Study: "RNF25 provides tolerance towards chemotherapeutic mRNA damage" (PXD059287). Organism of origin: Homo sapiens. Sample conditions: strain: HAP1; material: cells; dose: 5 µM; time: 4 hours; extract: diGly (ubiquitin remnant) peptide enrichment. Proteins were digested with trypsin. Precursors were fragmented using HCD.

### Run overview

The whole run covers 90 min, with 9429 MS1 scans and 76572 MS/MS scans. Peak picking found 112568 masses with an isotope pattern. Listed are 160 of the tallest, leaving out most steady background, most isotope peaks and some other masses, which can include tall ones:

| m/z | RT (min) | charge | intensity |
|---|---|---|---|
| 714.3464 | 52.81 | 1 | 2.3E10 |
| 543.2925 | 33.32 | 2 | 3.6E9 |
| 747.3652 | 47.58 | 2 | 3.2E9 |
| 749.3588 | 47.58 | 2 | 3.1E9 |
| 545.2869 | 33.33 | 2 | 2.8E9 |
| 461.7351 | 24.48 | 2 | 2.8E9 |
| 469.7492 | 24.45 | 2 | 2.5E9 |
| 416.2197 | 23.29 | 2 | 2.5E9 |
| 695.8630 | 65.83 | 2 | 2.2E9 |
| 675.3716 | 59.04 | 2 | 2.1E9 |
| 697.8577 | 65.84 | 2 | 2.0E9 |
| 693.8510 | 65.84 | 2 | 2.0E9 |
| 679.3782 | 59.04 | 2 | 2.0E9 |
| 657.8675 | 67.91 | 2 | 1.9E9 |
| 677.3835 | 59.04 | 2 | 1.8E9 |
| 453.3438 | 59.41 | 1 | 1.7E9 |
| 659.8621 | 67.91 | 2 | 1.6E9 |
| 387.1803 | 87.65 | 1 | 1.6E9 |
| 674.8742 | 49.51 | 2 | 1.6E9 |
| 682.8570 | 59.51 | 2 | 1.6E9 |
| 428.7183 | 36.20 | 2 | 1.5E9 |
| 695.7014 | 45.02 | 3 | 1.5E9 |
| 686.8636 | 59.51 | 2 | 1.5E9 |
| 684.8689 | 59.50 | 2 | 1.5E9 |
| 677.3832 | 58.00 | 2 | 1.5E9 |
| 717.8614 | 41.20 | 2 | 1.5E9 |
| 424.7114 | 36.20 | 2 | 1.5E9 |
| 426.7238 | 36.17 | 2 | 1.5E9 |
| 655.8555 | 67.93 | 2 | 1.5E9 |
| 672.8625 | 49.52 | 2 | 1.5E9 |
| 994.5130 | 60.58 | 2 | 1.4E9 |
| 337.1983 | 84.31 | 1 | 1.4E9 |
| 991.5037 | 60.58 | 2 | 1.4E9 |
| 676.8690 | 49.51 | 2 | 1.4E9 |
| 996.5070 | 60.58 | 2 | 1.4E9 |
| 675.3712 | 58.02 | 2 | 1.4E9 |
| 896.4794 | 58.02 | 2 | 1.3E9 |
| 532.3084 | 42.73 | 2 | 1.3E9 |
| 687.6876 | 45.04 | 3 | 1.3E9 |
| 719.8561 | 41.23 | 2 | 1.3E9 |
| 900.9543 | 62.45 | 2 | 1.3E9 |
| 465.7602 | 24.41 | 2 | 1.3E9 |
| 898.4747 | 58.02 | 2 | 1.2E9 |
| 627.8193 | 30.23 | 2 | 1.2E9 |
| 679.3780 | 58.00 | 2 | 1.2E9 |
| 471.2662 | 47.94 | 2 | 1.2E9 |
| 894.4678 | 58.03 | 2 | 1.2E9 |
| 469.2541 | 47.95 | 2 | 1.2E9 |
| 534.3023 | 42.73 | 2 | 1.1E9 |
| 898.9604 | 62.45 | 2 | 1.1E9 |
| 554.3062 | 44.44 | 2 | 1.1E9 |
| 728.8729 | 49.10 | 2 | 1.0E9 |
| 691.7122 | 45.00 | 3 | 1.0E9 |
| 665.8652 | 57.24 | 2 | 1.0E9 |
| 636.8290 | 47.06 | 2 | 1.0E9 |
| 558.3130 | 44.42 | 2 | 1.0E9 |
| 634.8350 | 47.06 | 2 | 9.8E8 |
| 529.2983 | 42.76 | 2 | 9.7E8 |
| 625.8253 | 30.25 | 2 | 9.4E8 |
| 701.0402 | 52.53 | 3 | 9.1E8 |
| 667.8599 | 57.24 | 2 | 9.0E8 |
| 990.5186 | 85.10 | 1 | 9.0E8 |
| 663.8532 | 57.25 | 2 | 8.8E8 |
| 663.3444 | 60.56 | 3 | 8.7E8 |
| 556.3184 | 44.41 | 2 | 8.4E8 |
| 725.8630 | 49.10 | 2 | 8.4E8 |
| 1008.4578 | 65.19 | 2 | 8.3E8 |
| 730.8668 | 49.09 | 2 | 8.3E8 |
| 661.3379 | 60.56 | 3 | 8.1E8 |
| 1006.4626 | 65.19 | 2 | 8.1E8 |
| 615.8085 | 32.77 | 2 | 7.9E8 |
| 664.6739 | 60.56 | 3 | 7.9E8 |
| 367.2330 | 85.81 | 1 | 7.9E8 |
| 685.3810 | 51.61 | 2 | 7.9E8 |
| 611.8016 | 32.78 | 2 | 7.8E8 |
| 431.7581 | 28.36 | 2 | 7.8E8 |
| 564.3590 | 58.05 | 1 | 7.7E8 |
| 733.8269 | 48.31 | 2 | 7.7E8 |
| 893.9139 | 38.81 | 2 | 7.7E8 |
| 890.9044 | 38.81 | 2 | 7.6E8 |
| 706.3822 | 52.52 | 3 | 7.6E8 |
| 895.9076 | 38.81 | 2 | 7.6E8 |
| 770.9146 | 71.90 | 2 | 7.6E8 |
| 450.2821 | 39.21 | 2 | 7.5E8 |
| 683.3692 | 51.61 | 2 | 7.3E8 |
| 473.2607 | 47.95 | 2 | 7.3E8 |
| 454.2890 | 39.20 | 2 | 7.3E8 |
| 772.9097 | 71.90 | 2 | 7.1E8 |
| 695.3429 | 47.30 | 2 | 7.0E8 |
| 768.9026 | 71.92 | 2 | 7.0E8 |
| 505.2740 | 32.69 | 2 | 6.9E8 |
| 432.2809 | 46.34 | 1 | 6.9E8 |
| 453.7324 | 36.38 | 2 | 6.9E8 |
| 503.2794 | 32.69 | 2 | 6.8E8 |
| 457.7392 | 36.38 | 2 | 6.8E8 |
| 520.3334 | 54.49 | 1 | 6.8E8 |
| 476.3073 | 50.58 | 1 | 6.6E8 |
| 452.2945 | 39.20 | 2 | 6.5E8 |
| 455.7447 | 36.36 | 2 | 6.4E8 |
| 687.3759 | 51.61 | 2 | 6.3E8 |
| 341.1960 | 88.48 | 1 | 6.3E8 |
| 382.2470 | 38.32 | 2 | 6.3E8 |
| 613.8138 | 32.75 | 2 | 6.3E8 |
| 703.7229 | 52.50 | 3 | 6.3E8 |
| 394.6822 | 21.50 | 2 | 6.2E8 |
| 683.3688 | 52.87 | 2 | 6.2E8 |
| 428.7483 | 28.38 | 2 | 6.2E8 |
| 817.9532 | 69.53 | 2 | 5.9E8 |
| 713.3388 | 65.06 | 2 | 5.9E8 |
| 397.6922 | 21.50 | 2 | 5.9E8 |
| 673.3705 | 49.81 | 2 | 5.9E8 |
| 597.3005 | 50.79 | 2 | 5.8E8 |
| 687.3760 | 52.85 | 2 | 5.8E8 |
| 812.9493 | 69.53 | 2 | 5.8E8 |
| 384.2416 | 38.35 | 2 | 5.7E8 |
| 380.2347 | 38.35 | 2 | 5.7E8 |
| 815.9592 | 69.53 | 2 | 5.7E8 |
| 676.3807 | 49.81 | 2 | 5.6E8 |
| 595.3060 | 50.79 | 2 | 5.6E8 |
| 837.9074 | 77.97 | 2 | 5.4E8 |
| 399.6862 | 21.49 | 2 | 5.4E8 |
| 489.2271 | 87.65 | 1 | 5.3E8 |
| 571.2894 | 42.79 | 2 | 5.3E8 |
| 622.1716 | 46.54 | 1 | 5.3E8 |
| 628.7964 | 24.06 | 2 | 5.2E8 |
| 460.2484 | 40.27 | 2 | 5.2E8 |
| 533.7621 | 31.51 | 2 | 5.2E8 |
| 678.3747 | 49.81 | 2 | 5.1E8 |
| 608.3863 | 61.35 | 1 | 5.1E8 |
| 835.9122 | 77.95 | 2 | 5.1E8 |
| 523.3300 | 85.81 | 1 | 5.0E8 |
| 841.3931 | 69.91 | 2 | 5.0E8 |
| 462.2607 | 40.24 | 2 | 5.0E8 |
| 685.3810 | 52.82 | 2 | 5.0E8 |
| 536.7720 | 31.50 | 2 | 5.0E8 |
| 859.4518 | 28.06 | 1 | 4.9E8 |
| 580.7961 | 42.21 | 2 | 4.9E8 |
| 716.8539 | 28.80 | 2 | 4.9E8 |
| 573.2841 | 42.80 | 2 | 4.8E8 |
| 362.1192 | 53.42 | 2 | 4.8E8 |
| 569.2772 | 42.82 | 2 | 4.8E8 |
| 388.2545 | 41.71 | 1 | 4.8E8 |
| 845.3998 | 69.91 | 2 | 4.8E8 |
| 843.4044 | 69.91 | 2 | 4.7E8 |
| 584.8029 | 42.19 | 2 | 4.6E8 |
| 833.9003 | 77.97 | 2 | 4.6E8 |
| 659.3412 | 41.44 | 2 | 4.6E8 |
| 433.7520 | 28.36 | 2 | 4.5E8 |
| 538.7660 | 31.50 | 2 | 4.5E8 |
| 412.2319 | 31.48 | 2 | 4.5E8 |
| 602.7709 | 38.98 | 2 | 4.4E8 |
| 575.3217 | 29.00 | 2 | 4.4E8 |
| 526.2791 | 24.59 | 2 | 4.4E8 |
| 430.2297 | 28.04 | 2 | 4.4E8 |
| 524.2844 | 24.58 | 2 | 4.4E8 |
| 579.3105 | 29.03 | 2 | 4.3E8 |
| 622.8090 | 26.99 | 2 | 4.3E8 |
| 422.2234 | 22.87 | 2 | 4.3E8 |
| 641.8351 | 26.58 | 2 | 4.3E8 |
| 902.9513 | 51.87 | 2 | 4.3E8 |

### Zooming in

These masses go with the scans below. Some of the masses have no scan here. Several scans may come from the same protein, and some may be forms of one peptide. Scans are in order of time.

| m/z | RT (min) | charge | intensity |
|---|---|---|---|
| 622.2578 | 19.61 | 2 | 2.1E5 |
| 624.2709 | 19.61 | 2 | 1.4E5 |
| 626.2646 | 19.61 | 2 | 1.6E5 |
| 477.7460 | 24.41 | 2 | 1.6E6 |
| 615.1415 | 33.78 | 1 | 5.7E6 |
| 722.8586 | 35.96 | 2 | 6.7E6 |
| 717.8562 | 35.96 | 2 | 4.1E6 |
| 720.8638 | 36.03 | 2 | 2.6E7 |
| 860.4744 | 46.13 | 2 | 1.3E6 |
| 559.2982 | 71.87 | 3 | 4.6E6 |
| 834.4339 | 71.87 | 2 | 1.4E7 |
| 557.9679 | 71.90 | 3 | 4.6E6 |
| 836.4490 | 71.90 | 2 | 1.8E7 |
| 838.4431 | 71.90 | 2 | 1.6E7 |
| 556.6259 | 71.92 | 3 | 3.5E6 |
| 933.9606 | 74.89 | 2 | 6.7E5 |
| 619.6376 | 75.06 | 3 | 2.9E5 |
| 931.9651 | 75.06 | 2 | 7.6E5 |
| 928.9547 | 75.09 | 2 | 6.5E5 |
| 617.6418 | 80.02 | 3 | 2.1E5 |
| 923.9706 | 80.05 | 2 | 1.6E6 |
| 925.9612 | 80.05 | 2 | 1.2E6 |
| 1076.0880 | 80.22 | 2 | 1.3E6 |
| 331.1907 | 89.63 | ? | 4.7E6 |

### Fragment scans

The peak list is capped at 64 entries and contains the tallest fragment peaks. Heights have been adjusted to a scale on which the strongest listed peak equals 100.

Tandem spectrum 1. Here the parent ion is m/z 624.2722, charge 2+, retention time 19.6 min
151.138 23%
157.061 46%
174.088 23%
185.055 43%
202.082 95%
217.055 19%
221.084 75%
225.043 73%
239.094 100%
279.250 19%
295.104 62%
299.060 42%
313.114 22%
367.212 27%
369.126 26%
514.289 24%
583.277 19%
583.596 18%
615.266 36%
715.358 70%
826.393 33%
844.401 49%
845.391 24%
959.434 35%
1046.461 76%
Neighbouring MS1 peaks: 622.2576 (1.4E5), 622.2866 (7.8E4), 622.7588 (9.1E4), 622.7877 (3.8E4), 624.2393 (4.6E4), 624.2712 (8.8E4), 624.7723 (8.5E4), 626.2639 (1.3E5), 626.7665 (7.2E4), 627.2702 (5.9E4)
Possible peptides:
1) SNSDESNFSEK[Label:2H(4)], probability 0.99
Peak annotations:
151.138 → y1+
174.088 → a2+
185.055 → b2-NH3+
202.082 → b2+
367.212 → y3+
514.289 → y4+
615.266 → parent-H2O++
715.358 → y6+
826.393 → y7-H2O+
844.401 → y7+
959.434 → y8+
1046.461 → y9+

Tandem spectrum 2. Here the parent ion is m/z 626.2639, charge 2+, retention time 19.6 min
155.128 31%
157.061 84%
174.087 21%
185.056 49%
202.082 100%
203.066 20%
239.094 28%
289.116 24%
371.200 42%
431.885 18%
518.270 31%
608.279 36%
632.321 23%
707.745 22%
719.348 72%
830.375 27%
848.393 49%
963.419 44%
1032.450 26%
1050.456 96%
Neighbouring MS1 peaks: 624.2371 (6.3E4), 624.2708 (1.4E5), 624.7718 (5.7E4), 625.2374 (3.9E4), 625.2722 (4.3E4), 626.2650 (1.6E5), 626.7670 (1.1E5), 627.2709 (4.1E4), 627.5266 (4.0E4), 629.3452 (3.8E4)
Against scan 1, the neutral mass is about 3.98 Da heavier. Recurring here: scan 1's b2+. Moved by the same mass: that scan's y1+ to 155.128, y3+ to 371.200, y4+ to 518.270, y6+ to 719.348, y7+ to 848.393.
Possible peptides:
1) SNSDESNFSEK[Label:13C(6)15N(2)], probability 0.99
Peak annotations:
155.128 → y1+
174.087 → a2+
185.056 → b2-NH3+
202.082 → b2+
203.066 → int SD
289.116 → b3+
371.200 → y3+
518.270 → y4+
632.321 → y5+
719.348 → y6+
830.375 → y7-H2O+
848.393 → y7+
963.419 → y8+
1032.450 → y9-H2O+
1050.456 → y9+

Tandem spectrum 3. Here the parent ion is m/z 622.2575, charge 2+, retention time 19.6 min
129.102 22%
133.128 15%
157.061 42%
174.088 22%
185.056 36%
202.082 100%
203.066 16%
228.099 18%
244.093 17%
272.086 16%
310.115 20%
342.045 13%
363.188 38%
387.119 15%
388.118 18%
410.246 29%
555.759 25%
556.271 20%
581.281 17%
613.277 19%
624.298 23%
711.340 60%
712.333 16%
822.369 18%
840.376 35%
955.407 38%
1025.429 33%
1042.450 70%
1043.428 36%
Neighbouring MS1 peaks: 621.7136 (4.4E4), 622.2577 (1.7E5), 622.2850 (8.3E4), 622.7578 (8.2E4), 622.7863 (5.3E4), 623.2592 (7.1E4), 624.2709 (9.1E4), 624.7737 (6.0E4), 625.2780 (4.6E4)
Relative to scan 1, the neutral mass is about 4.03 Da lighter. Shared peaks include scan 1's b2+. Moved by the same mass: scan 1's y3+ to 363.188, y6+ to 711.340, y7+ to 840.376, y8+ to 955.407, y9+ to 1042.450.
Possible peptides:
1) SNSDESNFSEK, probability 0.99
Peak annotations:
129.102 → y1-H2O+
174.088 → a2+
185.056 → b2-NH3+
202.082 → b2+
203.066 → int SD
272.086 → b3-NH3+
363.188 → y3+
387.119 → b4-NH3+
624.298 → y5+
711.340 → y6+
822.369 → y7-H2O+
840.376 → y7+
955.407 → y8+
1042.450 → y9+

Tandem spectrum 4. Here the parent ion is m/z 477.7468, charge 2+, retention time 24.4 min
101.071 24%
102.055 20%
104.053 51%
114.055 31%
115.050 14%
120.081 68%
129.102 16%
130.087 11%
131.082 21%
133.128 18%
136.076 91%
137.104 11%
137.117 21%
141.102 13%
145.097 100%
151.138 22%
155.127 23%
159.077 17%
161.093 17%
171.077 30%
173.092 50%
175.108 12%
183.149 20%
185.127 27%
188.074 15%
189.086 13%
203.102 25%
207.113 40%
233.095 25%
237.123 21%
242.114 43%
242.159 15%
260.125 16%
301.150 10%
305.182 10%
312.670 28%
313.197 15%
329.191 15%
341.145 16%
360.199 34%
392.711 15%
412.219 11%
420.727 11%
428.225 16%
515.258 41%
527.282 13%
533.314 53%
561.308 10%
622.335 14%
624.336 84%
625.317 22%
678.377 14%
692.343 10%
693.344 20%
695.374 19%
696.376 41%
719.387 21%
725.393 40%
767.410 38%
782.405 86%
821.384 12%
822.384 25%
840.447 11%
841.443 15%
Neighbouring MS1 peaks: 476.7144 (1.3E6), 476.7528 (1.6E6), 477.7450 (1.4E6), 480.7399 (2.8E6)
Possible peptides:
1) TAGAM[Oxidation]QVEK[Label:2H(4)], probability 0.95
Peak annotations:
101.071 → imm Q
102.055 → imm E
104.053 → imm M
133.128 → y1-H2O+
145.097 → a2+
151.138 → y1+
173.092 → b2+
301.150 → b4+
725.393 → y6+
782.405 → y7+

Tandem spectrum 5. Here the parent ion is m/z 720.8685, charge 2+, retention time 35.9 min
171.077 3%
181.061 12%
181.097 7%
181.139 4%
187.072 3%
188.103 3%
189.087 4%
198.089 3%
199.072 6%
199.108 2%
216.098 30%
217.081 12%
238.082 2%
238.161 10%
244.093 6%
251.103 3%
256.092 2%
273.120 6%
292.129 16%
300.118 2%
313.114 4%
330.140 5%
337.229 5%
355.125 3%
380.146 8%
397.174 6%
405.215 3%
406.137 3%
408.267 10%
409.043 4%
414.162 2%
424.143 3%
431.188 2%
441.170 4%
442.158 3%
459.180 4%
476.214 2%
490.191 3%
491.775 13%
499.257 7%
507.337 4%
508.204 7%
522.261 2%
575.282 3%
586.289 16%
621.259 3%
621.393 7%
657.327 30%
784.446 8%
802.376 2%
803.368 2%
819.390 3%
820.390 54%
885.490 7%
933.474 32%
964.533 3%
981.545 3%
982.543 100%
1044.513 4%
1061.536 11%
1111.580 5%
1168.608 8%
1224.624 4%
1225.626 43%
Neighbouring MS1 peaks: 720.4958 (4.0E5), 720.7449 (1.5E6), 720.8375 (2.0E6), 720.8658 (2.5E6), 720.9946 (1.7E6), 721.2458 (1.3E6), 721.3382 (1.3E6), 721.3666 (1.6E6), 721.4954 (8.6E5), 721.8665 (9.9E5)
Possible peptides:
1) SQGGEPTYNVAVGR[Label:13C(6)], probability 0.90
Peak annotations:
181.097 → int PT-H2O
181.139 → y1+
187.072 → int GE
188.103 → a2+
198.089 → b2-H2O+
199.072 → b2-NH3+
199.108 → int PT
216.098 → b2+
238.161 → y2+
244.093 → int GGE
256.092 → b3-NH3+
273.120 → b3+
313.114 → b4-NH3+
330.140 → b4+
337.229 → y3+
408.267 → y4+
431.188 → a5+
441.170 → b5-H2O+
442.158 → b5-NH3+
459.180 → b5+
476.214 → int PTYN
491.775 → y9++
507.337 → y5+
575.282 → int PTYNV
784.446 → y7+
885.490 → y8+
964.533 → y9-H2O+
982.543 → y9+
1111.580 → y10+
1168.608 → y11+
1225.626 → y12+

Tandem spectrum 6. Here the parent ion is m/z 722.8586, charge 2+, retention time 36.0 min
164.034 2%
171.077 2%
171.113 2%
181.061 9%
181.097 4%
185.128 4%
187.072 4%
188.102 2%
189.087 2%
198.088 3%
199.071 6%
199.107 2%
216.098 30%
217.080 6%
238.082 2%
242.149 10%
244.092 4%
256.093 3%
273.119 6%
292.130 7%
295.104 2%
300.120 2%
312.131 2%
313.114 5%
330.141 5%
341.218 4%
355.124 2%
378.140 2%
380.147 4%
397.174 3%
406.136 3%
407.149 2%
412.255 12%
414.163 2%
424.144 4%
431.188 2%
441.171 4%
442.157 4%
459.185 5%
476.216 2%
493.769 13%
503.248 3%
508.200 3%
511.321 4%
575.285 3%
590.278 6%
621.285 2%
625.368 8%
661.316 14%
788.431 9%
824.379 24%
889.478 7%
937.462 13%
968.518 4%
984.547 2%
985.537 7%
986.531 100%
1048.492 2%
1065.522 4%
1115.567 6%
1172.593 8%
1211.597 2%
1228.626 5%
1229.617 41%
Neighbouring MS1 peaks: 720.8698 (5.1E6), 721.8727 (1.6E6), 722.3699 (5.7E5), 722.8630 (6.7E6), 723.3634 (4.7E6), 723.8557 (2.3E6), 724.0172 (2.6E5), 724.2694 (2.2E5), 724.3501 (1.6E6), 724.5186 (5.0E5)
Compared with scan 5, this peptide measures about 3.98 Da heavier. The peaks in common include that scan's b2+, b3+, b4+ and b5+. Shifted by that mass: that scan's y2+ to 242.149, y3+ to 341.218, y4+ to 412.255, y5+ to 511.321, y7+ to 788.431.
Possible peptides:
1) SQGGEPTYNVAVGR[Label:13C(6)15N(4)], probability 0.99
Peak annotations:
171.113 → int VA
181.097 → int PT-H2O
185.128 → y1+
187.072 → int GE
188.102 → a2+
198.088 → b2-H2O+
199.071 → b2-NH3+
199.107 → int PT
216.098 → b2+
242.149 → y2+
244.092 → int GGE
256.093 → b3-NH3+
273.119 → b3+
312.131 → b4-H2O+
313.114 → b4-NH3+
330.141 → b4+
341.218 → y3+
412.255 → y4+
431.188 → a5+
441.171 → b5-H2O+
442.157 → b5-NH3+
459.185 → b5+
476.216 → int PTYN
493.769 → y9++
511.321 → y5+
575.285 → int PTYNV
625.368 → y6+
788.431 → y7+
889.478 → y8+
968.518 → y9-H2O+
986.531 → y9+
1115.567 → y10+
1172.593 → y11+
1211.597 → y12-H2O+
1229.617 → y12+

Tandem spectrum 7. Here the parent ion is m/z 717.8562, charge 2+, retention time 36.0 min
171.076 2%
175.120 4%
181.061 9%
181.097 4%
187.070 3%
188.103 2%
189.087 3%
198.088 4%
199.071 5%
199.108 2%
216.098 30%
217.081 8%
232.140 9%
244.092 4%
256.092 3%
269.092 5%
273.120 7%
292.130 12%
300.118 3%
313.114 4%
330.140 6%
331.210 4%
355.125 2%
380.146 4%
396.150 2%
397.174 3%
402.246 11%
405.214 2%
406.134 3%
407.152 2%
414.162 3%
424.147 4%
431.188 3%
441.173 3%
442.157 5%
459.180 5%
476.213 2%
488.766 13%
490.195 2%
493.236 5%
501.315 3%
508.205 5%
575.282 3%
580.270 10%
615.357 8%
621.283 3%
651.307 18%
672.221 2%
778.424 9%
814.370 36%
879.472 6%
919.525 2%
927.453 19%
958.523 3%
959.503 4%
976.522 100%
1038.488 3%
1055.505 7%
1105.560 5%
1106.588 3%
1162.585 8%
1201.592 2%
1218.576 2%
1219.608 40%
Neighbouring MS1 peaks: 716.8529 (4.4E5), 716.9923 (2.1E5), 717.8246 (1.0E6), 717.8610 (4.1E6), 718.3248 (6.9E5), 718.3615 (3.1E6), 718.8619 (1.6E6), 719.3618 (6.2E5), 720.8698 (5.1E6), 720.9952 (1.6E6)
Against scan 5, this peptide measures about 6.02 Da lighter. The peaks in common include scan 5's b2+, b3+, b4+ and b5+. Shifted by that mass: scan 5's y1+ to 175.120, y2+ to 232.140, y3+ to 331.210, y4+ to 402.246, y5+ to 501.315.
Possible peptides:
1) SQGGEPTYNVAVGR, probability 0.99
Peak annotations:
175.120 → y1+
181.097 → int PT-H2O
187.070 → int GE
188.103 → a2+
198.088 → b2-H2O+
199.071 → b2-NH3+
199.108 → int PT
216.098 → b2+
232.140 → y2+
244.092 → int GGE
256.092 → b3-NH3+
273.120 → b3+
313.114 → b4-NH3+
330.140 → b4+
331.210 → y3+
402.246 → y4+
431.188 → a5+
441.173 → b5-H2O+
442.157 → b5-NH3+
459.180 → b5+
476.213 → int PTYN
488.766 → y9++
501.315 → y5+
575.282 → int PTYNV
615.357 → y6+
778.424 → y7+
879.472 → y8+
959.503 → y9-NH3+
976.522 → y9+
1105.560 → y10+
1162.585 → y11+
1201.592 → y12-H2O+
1219.608 → y12+
Probably co-isolated: TDYQLYASGSSSR, charge 2, m/z 717.83; its peaks: b2+ 217.081, b3+ 380.146, y5+ 493.236, b4+ 508.205, y6+ 580.270, y7+ 651.307, y8+ 814.370, y9+ 927.453, y10+ 1055.505, y11+ 1218.576

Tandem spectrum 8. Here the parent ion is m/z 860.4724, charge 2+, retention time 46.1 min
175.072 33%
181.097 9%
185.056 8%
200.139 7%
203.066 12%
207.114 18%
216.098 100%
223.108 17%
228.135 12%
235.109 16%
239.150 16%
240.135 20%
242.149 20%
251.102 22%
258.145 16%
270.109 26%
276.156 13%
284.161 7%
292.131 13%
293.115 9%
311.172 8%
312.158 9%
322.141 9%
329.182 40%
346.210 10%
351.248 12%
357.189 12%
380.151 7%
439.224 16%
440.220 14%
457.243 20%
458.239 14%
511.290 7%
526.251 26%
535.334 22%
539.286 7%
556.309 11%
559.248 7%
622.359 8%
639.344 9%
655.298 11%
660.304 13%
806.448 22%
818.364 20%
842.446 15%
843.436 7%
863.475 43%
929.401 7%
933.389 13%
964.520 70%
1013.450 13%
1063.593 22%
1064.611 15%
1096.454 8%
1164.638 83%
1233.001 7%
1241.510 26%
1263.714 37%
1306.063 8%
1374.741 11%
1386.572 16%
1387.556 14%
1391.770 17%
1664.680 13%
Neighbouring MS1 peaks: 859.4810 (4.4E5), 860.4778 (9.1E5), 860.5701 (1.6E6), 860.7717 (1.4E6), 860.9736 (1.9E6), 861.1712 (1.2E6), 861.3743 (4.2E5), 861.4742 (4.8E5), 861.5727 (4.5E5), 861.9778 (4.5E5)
Possible peptides:
1) TNIQVTVTGPSSPSPVK[Label:13C(6)15N(2)], probability 0.99
Peak annotations:
175.072 → int SS
200.139 → int NI-CO
216.098 → b2+
228.135 → int NI
240.135 → int VTG-H2O
242.149 → int IQ
258.145 → int VTG
284.161 → int SPV
311.172 → b3-H2O+
312.158 → b3-NH3+
329.182 → b3+
351.248 → y3+
439.224 → b4-H2O+
440.220 → b4-NH3+
457.243 → b4+
535.334 → y5+
539.286 → b5-NH3+
556.309 → b5+
622.359 → y6+
639.344 → b6-H2O+
806.448 → y8+
863.475 → y9+
964.520 → y10+
1063.593 → y11+
1164.638 → y12+
1263.714 → y13+
1374.741 → y14-NH3+
1391.770 → y14+

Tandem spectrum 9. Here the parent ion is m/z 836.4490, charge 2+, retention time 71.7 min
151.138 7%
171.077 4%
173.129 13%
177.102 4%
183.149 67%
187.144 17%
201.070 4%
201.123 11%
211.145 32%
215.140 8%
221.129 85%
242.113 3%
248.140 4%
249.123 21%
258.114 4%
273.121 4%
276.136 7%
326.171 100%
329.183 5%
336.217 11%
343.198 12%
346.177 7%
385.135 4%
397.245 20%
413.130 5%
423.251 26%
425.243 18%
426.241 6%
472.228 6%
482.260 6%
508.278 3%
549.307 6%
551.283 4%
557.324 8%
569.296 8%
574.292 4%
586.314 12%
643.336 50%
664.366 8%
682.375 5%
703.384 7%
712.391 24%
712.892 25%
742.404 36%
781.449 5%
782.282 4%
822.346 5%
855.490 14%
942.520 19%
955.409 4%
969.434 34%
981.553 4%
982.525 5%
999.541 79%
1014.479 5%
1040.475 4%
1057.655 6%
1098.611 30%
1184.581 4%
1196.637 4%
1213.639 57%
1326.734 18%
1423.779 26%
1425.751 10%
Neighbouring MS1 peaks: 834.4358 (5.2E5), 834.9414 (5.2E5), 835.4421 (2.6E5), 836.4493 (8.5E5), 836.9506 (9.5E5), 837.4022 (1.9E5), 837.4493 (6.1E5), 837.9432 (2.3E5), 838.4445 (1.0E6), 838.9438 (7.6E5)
Possible peptides:
1) TFPLDVGSIVGYSGQK[Label:2H(4)], probability 0.99
Peak annotations:
151.138 → y1+
173.129 → int SI-CO
183.149 → int PL-CO
201.123 → int SI
211.145 → int PL
221.129 → a2+
249.123 → b2+
273.121 → int SGQ
326.171 → int PLD
336.217 → y3+
346.177 → b3+
423.251 → y4+
425.243 → int PLDV
482.260 → int PLDVG
569.296 → int PLDVGS
574.292 → b5+
586.314 → y5+
643.336 → y6+
703.384 → y14-H2O++
712.391 → y14++
712.892 → y14++ iso1
742.404 → y7+
855.490 → y8+
942.520 → y9+
982.525 → y10-NH3+
999.541 → y10+
1098.611 → y11+
1213.639 → y12+
1326.734 → y13+
1423.779 → y14+

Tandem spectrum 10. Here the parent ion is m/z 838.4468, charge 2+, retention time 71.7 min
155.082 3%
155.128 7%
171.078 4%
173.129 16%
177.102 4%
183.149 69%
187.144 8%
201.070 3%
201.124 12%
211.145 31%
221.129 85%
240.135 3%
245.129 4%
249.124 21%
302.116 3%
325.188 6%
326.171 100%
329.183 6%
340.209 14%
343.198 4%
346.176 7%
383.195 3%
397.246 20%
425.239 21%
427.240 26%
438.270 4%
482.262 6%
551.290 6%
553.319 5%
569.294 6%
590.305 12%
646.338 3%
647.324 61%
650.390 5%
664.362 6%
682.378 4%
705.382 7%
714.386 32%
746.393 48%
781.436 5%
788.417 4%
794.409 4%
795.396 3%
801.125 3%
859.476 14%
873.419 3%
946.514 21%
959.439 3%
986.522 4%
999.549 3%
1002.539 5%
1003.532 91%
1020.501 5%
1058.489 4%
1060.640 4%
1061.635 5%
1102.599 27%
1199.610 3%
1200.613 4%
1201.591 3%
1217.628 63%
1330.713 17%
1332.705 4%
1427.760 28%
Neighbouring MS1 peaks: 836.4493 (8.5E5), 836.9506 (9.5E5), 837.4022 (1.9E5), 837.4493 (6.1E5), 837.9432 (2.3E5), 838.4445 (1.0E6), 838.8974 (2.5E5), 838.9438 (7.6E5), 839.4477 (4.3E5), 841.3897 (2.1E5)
Relative to scan 9, this peptide measures about 4.00 Da heavier. Shared peaks include scan 9's b2+ and b3+. Moved by the same mass: scan 9's y3+ to 340.209, y4+ to 427.240, y5+ to 590.305, y6+ to 647.324, y7+ to 746.393.
Possible peptides:
1) TFPLDVGSIVGYSGQK[Label:13C(6)15N(2)], probability 0.99
Peak annotations:
155.128 → y1+
173.129 → int SI-CO
183.149 → int PL-CO
201.124 → int SI
211.145 → int PL
221.129 → a2+
245.129 → int FP
249.124 → b2+
326.171 → int PLD
340.209 → y3+
346.176 → b3+
425.239 → int PLDV
427.240 → y4+
482.262 → int PLDVG
569.294 → int PLDVGS
590.305 → y5+
647.324 → y6+
705.382 → y14-H2O++
714.386 → y14++
746.393 → y7+
859.476 → y8+
946.514 → y9+
1003.532 → y10+
1102.599 → y11+
1199.610 → y12-H2O+
1200.613 → y12-NH3+
1217.628 → y12+
1330.713 → y13+
1427.760 → y14+

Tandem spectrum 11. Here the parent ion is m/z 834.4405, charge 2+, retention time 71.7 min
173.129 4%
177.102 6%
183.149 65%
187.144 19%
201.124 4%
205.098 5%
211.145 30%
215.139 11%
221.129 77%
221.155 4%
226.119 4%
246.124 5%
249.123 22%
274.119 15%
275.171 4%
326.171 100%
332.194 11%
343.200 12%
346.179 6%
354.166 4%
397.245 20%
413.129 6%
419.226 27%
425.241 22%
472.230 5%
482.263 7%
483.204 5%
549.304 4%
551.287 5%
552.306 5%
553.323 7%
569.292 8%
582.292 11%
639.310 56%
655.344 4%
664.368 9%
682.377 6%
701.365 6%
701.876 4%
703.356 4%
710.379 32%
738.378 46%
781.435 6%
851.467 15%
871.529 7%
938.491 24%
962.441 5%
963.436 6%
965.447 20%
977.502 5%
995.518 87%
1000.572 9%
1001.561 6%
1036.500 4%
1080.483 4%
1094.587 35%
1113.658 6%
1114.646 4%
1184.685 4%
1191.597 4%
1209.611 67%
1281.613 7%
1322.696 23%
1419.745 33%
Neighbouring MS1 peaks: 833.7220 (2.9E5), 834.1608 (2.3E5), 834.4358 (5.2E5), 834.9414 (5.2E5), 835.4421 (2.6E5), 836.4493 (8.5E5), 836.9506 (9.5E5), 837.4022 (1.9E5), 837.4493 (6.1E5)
Compared with scan 9, the neutral mass is about 4.02 Da lighter. Shared peaks include scan 9's b2+ and b3+. Moved by the same mass: scan 9's y3+ to 332.194, y4+ to 419.226, y5+ to 582.292, y6+ to 639.310, y7+ to 738.378.
Possible peptides:
1) TFPLDVGSIVGYSGQK, probability 0.99
Peak annotations:
173.129 → int SI-CO
183.149 → int PL-CO
201.124 → int SI
211.145 → int PL
221.129 → a2+
249.123 → b2+
275.171 → y2+
326.171 → int PLD
332.194 → y3+
346.179 → b3+
419.226 → y4+
425.241 → int PLDV
482.263 → int PLDVG
569.292 → int PLDVGS
582.292 → y5+
639.310 → y6+
655.344 → b6-H2O+
710.379 → y14++
738.378 → y7+
851.467 → y8+
938.491 → y9+
977.502 → y10-H2O+
995.518 → y10+
1094.587 → y11+
1191.597 → y12-H2O+
1209.611 → y12+
1322.696 → y13+
1419.745 → y14+

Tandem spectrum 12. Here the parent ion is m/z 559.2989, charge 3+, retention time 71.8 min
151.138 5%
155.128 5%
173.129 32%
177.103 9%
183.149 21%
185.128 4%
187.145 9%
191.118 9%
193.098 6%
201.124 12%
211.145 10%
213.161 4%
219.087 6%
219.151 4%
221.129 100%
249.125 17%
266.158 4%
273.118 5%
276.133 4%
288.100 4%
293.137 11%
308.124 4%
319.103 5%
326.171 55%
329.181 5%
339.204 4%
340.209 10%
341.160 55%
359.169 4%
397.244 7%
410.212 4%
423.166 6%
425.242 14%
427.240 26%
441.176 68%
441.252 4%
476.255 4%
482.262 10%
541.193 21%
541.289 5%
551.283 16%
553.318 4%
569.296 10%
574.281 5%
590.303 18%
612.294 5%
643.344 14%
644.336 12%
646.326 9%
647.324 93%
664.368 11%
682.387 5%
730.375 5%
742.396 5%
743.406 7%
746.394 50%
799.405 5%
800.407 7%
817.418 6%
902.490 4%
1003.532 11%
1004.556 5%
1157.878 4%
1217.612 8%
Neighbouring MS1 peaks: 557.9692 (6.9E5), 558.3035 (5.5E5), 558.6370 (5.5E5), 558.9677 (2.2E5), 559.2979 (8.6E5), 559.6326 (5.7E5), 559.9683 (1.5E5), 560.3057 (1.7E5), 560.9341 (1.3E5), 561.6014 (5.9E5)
Same neutral mass as scan 10, in a different charge state and at about the same time. The peaks in common include scan 10's y1+, y3+, y4+, y5+, y6+, y7+, y10+ and y12+.
Possible peptides:
1) TFPLDVGSIVGYSGQK[Label:13C(6)15N(2)], probability 0.99
Peak annotations:
155.128 → y1+
173.129 → int SI-CO
183.149 → int PL-CO
201.124 → int SI
211.145 → int PL
213.161 → int IV
221.129 → a2+
249.125 → b2+
266.158 → y2-NH3+
273.118 → int SGQ
308.124 → int GYS
326.171 → int PLD
340.209 → y3+
410.212 → y4-NH3+
425.242 → int PLDV
427.240 → y4+
441.252 → b4-H2O+
482.262 → int PLDVG
569.296 → int PLDVGS
574.281 → b5+
590.303 → y5+
647.324 → y6+
730.375 → b7+
746.394 → y7+
799.405 → b8-H2O+
817.418 → b8+
1003.532 → y10+
1217.612 → y12+

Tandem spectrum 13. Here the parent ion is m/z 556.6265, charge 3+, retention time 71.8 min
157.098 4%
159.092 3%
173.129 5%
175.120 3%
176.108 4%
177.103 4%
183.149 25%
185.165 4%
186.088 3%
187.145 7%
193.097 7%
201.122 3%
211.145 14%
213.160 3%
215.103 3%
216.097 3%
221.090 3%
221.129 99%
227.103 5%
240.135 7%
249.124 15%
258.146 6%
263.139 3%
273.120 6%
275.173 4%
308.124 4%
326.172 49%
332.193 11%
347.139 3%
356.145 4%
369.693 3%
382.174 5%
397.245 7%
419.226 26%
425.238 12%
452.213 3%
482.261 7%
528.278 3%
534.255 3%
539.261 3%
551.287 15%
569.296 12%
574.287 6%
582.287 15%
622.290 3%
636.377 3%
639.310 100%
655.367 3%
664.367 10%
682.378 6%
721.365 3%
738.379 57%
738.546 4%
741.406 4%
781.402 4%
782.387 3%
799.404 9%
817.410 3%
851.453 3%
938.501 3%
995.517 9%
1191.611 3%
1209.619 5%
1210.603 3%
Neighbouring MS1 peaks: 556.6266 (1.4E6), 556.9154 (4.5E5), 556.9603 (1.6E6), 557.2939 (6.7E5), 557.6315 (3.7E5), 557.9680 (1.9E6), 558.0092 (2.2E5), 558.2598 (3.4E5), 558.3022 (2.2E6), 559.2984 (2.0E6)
Same neutral mass as scan 11, at another charge and at about the same time. The peaks in common include scan 11's y3+, y4+, y5+, y6+, y7+, y9+, y10+ and y12+.
Possible peptides:
1) TFPLDVGSIVGYSGQK, probability 0.99
Peak annotations:
157.098 → int VG
173.129 → int SI-CO
183.149 → int PL-CO
185.165 → int IV-CO
186.088 → int GQ
201.122 → int SI
211.145 → int PL
213.160 → int IV
215.103 → int DV
221.129 → a2+
249.124 → b2+
258.146 → y2-NH3+
273.120 → int SGQ
275.173 → y2+
308.124 → int GYS
326.172 → int PLD
332.193 → y3+
369.693 → y7++
419.226 → y4+
425.238 → int PLDV
482.261 → int PLDVG
569.296 → int PLDVGS
574.287 → b5+
582.287 → y5+
622.290 → y6-NH3+
639.310 → y6+
738.379 → y7+
799.404 → b8-H2O+
817.410 → b8+
938.501 → y9+
995.517 → y10+
1191.611 → y12-H2O+
1209.619 → y12+

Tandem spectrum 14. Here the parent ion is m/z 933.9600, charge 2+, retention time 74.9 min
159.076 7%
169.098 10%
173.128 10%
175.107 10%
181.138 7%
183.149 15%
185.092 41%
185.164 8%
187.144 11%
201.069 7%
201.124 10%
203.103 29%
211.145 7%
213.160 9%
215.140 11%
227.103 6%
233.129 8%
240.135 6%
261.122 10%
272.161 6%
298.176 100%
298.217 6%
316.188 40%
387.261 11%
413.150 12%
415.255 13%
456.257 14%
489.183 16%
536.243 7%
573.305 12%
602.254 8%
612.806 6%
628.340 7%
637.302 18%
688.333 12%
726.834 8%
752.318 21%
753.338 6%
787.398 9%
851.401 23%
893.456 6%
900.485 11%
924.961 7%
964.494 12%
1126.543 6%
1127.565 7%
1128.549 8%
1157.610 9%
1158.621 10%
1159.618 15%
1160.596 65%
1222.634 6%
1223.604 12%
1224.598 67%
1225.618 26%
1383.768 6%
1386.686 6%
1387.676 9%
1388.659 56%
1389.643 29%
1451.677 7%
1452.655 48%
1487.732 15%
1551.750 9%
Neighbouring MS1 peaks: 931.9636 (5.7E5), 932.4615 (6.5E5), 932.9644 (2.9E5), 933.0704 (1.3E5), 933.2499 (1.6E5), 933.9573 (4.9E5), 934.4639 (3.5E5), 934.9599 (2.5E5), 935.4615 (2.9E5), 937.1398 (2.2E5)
Possible peptides:
1) TTLVC[+125.0477]PYLVDTGM[+15.9949]FR[+10.0083], probability 0.90
Peak annotations:
159.076 → int TG
175.107 → a2+
185.092 → b2-H2O+
185.164 → int LV-CO
187.144 → int TL-CO
203.103 → b2+
213.160 → int LV
215.140 → int TL
233.129 → int PY-CO
261.122 → int PY
298.176 → b3-H2O+
316.188 → b3+
387.261 → a4+
415.255 → b4+
489.183 → int C[+125.0477]PY
536.243 → y4+
573.305 → y5-CH4SO+
612.806 → y10++
637.302 → y5+
688.333 → y6-CH4SO+
726.834 → y11++
752.318 → y6+
787.398 → y7-CH4SO+
851.401 → y7+
900.485 → y8-CH4SO+
924.961 → parent-H2O++
964.494 → y8+
1127.565 → y9+
1160.596 → y10-CH4SO+
1224.598 → y10+
1388.659 → b12+
1452.655 → y11+
1487.732 → y12-CH4SO+
1551.750 → y12+

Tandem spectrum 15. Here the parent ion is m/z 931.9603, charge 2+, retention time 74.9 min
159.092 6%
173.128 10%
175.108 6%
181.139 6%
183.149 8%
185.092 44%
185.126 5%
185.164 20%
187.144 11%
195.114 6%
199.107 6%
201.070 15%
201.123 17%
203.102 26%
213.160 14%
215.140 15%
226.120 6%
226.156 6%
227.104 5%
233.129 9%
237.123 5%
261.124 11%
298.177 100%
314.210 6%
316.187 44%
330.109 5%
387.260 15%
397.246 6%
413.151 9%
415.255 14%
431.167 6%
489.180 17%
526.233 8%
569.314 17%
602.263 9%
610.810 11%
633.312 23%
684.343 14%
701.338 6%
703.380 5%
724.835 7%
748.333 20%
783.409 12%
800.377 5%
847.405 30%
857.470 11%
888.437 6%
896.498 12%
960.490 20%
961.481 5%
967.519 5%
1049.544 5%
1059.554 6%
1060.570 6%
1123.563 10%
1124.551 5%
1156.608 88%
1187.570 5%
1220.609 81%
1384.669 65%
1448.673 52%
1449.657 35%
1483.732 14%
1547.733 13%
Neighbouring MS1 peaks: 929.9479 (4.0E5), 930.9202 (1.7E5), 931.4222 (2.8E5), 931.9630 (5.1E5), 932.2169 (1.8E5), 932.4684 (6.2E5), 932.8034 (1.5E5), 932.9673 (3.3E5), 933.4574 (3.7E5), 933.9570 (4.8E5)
Compared with scan 14, the neutral mass is about 4.00 Da lighter. Shared peaks include scan 14's b2+, b3+ and b4+. Shifted by that mass: scan 14's y5+ to 633.312, y6+ to 748.333, y7+ to 847.405, y8+ to 960.490, y9+ to 1123.563.
Possible peptides:
1) TTLVC[+125.0477]PYLVDTGM[+15.9949]FR[+6.0201], probability 0.90
Peak annotations:
175.108 → a2+
181.139 → y1+
185.092 → b2-H2O+
185.164 → int LV-CO
187.144 → int TL-CO
203.102 → b2+
213.160 → int LV
215.140 → int TL
233.129 → int PY-CO
261.124 → int PY
298.177 → b3-H2O+
316.187 → b3+
387.260 → a4+
397.246 → b4-H2O+
415.255 → b4+
489.180 → int C[+125.0477]PY
569.314 → y5-CH4SO+
602.263 → int C[+125.0477]PYL
610.810 → y10++
633.312 → y5+
684.343 → y6-CH4SO+
724.835 → y11++
748.333 → y6+
783.409 → y7-CH4SO+
847.405 → y7+
896.498 → y8-CH4SO+
960.490 → y8+
1059.554 → y9-CH4SO+
1123.563 → y9+
1156.608 → y10-CH4SO+
1220.609 → y10+
1384.669 → y11-CH4SO+
1448.673 → y11+
1483.732 → y12-CH4SO+
1547.733 → y12+

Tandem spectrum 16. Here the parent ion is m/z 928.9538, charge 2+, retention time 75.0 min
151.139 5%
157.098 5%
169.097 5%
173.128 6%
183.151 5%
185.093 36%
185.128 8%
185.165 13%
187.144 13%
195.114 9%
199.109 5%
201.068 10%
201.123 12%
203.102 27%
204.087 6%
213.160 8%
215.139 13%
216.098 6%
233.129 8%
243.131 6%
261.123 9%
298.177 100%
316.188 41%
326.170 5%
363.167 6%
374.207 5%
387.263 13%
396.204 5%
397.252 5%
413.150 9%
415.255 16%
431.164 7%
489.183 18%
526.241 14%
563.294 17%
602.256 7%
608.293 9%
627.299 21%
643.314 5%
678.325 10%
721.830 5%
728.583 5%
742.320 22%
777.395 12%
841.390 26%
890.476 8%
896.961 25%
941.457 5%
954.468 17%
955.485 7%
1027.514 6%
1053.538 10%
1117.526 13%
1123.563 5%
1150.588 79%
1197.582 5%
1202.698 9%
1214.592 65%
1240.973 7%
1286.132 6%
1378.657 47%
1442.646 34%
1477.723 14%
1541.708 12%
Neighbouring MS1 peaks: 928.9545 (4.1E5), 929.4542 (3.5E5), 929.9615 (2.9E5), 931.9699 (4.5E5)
Against scan 15, the neutral mass is about 6.01 Da lighter. The peaks in common include scan 15's b2+, b3+ and b4+. Shifted by that mass: that scan's y5+ to 627.299, y6+ to 742.320, y7+ to 841.390, y8+ to 954.468, y9+ to 1117.526.
Possible peptides:
1) TTLVC[+125.0477]PYLVDTGM[+15.9949]FR, probability 0.90
Peak annotations:
185.093 → b2-H2O+
185.165 → int LV-CO
187.144 → int TL-CO
203.102 → b2+
213.160 → int LV
215.139 → int TL
233.129 → int PY-CO
261.123 → int PY
298.177 → b3-H2O+
316.188 → b3+
374.207 → int PYL
387.263 → a4+
397.252 → b4-H2O+
415.255 → b4+
489.183 → int C[+125.0477]PY
526.241 → y4+
563.294 → y5-CH4SO+
627.299 → y5+
643.314 → b5+
678.325 → y6-CH4SO+
721.830 → y11++
742.320 → y6+
777.395 → y7-CH4SO+
841.390 → y7+
890.476 → y8-CH4SO+
954.468 → y8+
1053.538 → y9-CH4SO+
1117.526 → y9+
1150.588 → y10-CH4SO+
1214.592 → y10+
1442.646 → y11+
1477.723 → y12-CH4SO+
1541.708 → y12+

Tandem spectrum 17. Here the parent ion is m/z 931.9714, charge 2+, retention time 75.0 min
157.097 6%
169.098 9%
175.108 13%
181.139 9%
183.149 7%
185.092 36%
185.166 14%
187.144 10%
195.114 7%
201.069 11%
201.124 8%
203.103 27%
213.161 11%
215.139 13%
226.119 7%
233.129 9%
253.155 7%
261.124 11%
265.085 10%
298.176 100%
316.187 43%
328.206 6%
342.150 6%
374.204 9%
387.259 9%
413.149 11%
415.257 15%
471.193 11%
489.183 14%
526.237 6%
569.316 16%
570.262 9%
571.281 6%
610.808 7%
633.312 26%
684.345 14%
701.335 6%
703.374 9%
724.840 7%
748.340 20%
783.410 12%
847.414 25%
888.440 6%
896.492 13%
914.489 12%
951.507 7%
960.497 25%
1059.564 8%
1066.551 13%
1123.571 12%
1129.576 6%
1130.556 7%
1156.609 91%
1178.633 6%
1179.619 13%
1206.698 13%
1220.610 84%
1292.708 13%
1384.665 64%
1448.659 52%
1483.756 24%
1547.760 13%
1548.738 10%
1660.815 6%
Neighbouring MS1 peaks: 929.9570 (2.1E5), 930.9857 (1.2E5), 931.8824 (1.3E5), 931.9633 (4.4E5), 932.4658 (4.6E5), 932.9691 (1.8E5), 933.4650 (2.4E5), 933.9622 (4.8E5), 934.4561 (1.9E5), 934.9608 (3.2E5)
The same precursor as scan 15 and at about the same time. Shared peaks include that scan's y7+, y8+, y9+, y10+, y10++, y11+, y11++ and y12+.
Possible peptides:
1) TTLVC[+125.0477]PYLVDTGM[+15.9949]FR[+6.0201], probability 0.90
Peak annotations:
175.108 → a2+
181.139 → y1+
185.092 → b2-H2O+
185.166 → int LV-CO
187.144 → int TL-CO
203.103 → b2+
213.161 → int LV
215.139 → int TL
233.129 → int PY-CO
261.124 → int PY
298.176 → b3-H2O+
316.187 → b3+
328.206 → y2+
387.259 → a4+
415.257 → b4+
489.183 → int C[+125.0477]PY
569.316 → y5-CH4SO+
610.808 → y10++
633.312 → y5+
684.345 → y6-CH4SO+
724.840 → y11++
748.340 → y6+
783.410 → y7-CH4SO+
847.414 → y7+
896.492 → y8-CH4SO+
960.497 → y8+
1059.564 → y9-CH4SO+
1123.571 → y9+
1156.609 → y10-CH4SO+
1220.610 → y10+
1384.665 → y11-CH4SO+
1448.659 → y11+
1547.760 → y12+
1660.815 → y13+

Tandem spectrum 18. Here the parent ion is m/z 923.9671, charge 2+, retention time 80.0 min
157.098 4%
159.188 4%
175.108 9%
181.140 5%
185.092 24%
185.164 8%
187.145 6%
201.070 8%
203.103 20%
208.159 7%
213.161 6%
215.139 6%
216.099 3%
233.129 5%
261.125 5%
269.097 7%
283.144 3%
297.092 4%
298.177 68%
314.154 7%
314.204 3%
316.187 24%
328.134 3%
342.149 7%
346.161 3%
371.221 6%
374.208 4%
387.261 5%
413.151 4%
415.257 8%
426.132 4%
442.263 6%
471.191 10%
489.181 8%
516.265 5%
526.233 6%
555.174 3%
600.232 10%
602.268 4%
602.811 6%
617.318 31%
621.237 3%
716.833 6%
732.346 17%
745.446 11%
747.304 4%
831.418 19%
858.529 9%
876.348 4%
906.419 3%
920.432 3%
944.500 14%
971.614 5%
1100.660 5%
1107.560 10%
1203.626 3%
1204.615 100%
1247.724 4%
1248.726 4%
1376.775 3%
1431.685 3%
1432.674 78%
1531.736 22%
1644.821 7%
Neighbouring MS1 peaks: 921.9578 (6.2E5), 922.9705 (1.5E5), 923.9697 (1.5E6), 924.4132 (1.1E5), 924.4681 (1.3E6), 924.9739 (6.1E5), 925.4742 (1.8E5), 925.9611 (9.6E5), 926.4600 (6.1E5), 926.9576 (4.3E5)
Against scan 15, this peptide measures about 15.99 Da lighter. Recurring here: that scan's b2+, b3+, b4+ and y1+. Shifted by that mass: that scan's y5+ to 617.318, y6+ to 732.346, y7+ to 831.418, y8+ to 944.500, y9+ to 1107.560.
Possible peptides:
1) TTLVC[+125.0477]PYLVDTGMFR[+6.0201], probability 0.90
Peak annotations:
175.108 → a2+
181.140 → y1+
185.092 → b2-H2O+
185.164 → int LV-CO
187.145 → int TL-CO
203.103 → b2+
213.161 → int LV
215.139 → int TL
233.129 → int PY-CO
261.125 → int PY
298.177 → b3-H2O+
316.187 → b3+
328.134 → int VC[+125.0477]
374.208 → int PYL
387.261 → a4+
415.257 → b4+
489.181 → int C[+125.0477]PY
516.265 → y4+
602.268 → int C[+125.0477]PYL
602.811 → y10++
617.318 → y5+
716.833 → y11++
732.346 → y6+
831.418 → y7+
944.500 → y8+
1107.560 → y9+
1204.615 → y10+
1432.674 → y11+
1531.736 → y12+
1644.821 → y13+

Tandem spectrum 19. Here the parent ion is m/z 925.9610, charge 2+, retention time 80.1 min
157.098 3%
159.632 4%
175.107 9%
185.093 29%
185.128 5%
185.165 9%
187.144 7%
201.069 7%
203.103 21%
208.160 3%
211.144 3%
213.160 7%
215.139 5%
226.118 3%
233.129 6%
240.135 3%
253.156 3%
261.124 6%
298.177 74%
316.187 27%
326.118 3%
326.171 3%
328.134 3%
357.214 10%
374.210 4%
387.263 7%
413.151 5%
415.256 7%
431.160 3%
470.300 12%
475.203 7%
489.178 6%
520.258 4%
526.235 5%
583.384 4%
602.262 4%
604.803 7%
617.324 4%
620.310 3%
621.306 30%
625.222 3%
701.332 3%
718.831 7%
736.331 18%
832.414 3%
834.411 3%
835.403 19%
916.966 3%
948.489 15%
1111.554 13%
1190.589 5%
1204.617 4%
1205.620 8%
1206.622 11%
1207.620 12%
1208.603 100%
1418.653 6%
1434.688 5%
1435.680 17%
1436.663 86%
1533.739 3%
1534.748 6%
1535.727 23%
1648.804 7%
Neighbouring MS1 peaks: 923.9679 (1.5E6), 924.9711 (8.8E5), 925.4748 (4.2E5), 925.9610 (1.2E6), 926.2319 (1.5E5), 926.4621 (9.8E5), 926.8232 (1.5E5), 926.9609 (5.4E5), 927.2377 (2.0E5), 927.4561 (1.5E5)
Relative to scan 14, the neutral mass is about 16.00 Da lighter. Recurring here: scan 14's b2+, b3+ and b4+. Moved by the same mass: that scan's y5+ to 621.306, y6+ to 736.331, y7+ to 835.403, y8+ to 948.489, y9+ to 1111.554.
Possible peptides:
1) TTLVC[+125.0477]PYLVDTGMFR[+10.0083], probability 0.90
Peak annotations:
175.107 → a2+
185.093 → b2-H2O+
185.128 → y1+
185.165 → int LV-CO
187.144 → int TL-CO
203.103 → b2+
213.160 → int LV
215.139 → int TL
233.129 → int PY-CO
261.124 → int PY
298.177 → b3-H2O+
316.187 → b3+
326.118 → int C[+125.0477]P
328.134 → int VC[+125.0477]
374.210 → int PYL
387.263 → a4+
415.256 → b4+
489.178 → int C[+125.0477]PY
520.258 → y4+
602.262 → int C[+125.0477]PYL
604.803 → y10++
621.306 → y5+
718.831 → y11++
736.331 → y6+
835.403 → y7+
948.489 → y8+
1111.554 → y9+
1190.589 → y10-H2O+
1208.603 → y10+
1418.653 → y11-H2O+
1436.663 → y11+
1535.727 → y12+
1648.804 → y13+

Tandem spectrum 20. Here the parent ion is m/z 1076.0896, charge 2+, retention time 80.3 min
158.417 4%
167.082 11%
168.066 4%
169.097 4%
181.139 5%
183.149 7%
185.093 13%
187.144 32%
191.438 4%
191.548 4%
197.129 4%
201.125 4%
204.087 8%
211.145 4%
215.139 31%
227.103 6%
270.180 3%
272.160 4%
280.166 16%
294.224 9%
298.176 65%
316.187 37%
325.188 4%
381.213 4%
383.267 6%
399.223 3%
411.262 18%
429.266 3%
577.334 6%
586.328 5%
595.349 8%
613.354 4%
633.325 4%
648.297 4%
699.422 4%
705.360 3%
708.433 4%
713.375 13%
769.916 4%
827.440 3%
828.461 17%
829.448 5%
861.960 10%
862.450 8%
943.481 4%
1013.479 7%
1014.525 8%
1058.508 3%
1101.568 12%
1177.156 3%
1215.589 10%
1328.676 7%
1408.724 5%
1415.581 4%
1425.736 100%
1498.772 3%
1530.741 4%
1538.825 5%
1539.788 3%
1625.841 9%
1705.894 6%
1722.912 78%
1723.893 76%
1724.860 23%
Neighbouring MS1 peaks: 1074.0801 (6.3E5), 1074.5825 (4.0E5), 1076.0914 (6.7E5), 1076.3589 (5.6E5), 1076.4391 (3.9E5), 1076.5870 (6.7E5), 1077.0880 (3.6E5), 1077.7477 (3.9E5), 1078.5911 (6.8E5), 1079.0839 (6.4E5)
Possible peptides:
1) TLTLPSLPLNSADEIYELR[Label:13C(6)], probability 0.99
Peak annotations:
167.082 → int PS-H2O
181.139 → y1+
183.149 → int LP-CO
185.093 → int PS
187.144 → a2+
197.129 → b2-H2O+
201.125 → int SL
211.145 → int LP
215.139 → b2+
294.224 → y2+
298.176 → b3-H2O+
316.187 → b3+
325.188 → int PLN
399.223 → int TLPS
411.262 → b4-H2O+
429.266 → b4+
586.328 → y4+
595.349 → b6-H2O+
613.354 → b6+
699.422 → y5+
708.433 → b7-H2O+
713.375 → y12++
769.916 → y13++
828.461 → y6+
861.960 → y15++
943.481 → y7+
1014.525 → y8+
1101.568 → y9+
1215.589 → y10+
1328.676 → y11+
1408.724 → y12-NH3+
1425.736 → y12+
1538.825 → y13+
1625.841 → y14+
1705.894 → y15-NH3+
1722.912 → y15+

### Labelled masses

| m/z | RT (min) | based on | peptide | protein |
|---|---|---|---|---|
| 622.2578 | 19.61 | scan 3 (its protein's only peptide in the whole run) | SNSDESNFSEK | BCL10 (rests on one peptide) |
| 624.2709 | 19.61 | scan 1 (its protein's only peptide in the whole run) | SNSDESNFSEK[Label:2H(4)] | BCL10 (rests on one peptide) |
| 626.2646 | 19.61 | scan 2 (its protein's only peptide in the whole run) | SNSDESNFSEK[Label:13C(6)15N(2)] | BCL10 (rests on one peptide) |
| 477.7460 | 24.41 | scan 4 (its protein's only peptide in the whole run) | TAGAM[Oxidation]QVEK[Label:2H(4)] | CCDC158 (rests on one peptide) |
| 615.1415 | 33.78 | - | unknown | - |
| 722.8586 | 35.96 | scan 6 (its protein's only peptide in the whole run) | SQGGEPTYNVAVGR[Label:13C(6)15N(4)] | PFN2 (rests on one peptide) |
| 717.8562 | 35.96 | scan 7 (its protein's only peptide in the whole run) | SQGGEPTYNVAVGR | PFN2 (rests on one peptide) |
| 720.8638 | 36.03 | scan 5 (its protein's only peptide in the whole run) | SQGGEPTYNVAVGR[Label:13C(6)] | PFN2 (rests on one peptide) |
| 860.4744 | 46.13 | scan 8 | TNIQVTVTGPSSPSPVK[Label:13C(6)15N(2)] | CD109 |
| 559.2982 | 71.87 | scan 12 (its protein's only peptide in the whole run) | TFPLDVGSIVGYSGQK[Label:13C(6)15N(2)] | PREP (rests on one peptide) |
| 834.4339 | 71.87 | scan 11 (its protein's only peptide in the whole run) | TFPLDVGSIVGYSGQK | PREP (rests on one peptide) |
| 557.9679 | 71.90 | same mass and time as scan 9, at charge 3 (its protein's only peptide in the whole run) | TFPLDVGSIVGYSGQK[Label:2H(4)] | PREP (rests on one peptide) |
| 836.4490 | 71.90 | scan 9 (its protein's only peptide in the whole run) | TFPLDVGSIVGYSGQK[Label:2H(4)] | PREP (rests on one peptide) |
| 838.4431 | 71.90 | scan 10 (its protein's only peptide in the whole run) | TFPLDVGSIVGYSGQK[Label:13C(6)15N(2)] | PREP (rests on one peptide) |
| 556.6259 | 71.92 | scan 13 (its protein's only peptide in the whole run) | TFPLDVGSIVGYSGQK | PREP (rests on one peptide) |
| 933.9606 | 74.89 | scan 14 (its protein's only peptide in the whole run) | TTLVC[+125.0477]PYLVDTGM[+15.9949]FR[+10.0083] | RDH10 (rests on one peptide) |
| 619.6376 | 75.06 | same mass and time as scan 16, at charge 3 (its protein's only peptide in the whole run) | TTLVC[+125.0477]PYLVDTGM[+15.9949]FR | RDH10 (rests on one peptide) |
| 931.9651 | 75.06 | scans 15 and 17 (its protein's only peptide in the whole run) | TTLVC[+125.0477]PYLVDTGM[+15.9949]FR[+6.0201] | RDH10 (rests on one peptide) |
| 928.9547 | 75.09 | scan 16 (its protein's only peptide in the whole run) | TTLVC[+125.0477]PYLVDTGM[+15.9949]FR | RDH10 (rests on one peptide) |
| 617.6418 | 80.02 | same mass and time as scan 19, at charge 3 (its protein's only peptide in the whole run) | TTLVC[+125.0477]PYLVDTGMFR[+10.0083] | RDH10 (rests on one peptide) |
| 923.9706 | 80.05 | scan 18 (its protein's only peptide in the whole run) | TTLVC[+125.0477]PYLVDTGMFR[+6.0201] | RDH10 (rests on one peptide) |
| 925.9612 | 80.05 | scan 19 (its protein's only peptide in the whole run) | TTLVC[+125.0477]PYLVDTGMFR[+10.0083] | RDH10 (rests on one peptide) |
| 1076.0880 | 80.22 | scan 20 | TLTLPSLPLNSADEIYELR[Label:13C(6)] | CD109 |
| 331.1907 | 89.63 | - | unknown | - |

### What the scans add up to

- Scans 8 and 20: 2 peptides of CD109 antigen (CD109, Q6YHK3). These scans cover residues 87-105 and 1203-1219 of its 1445 residues.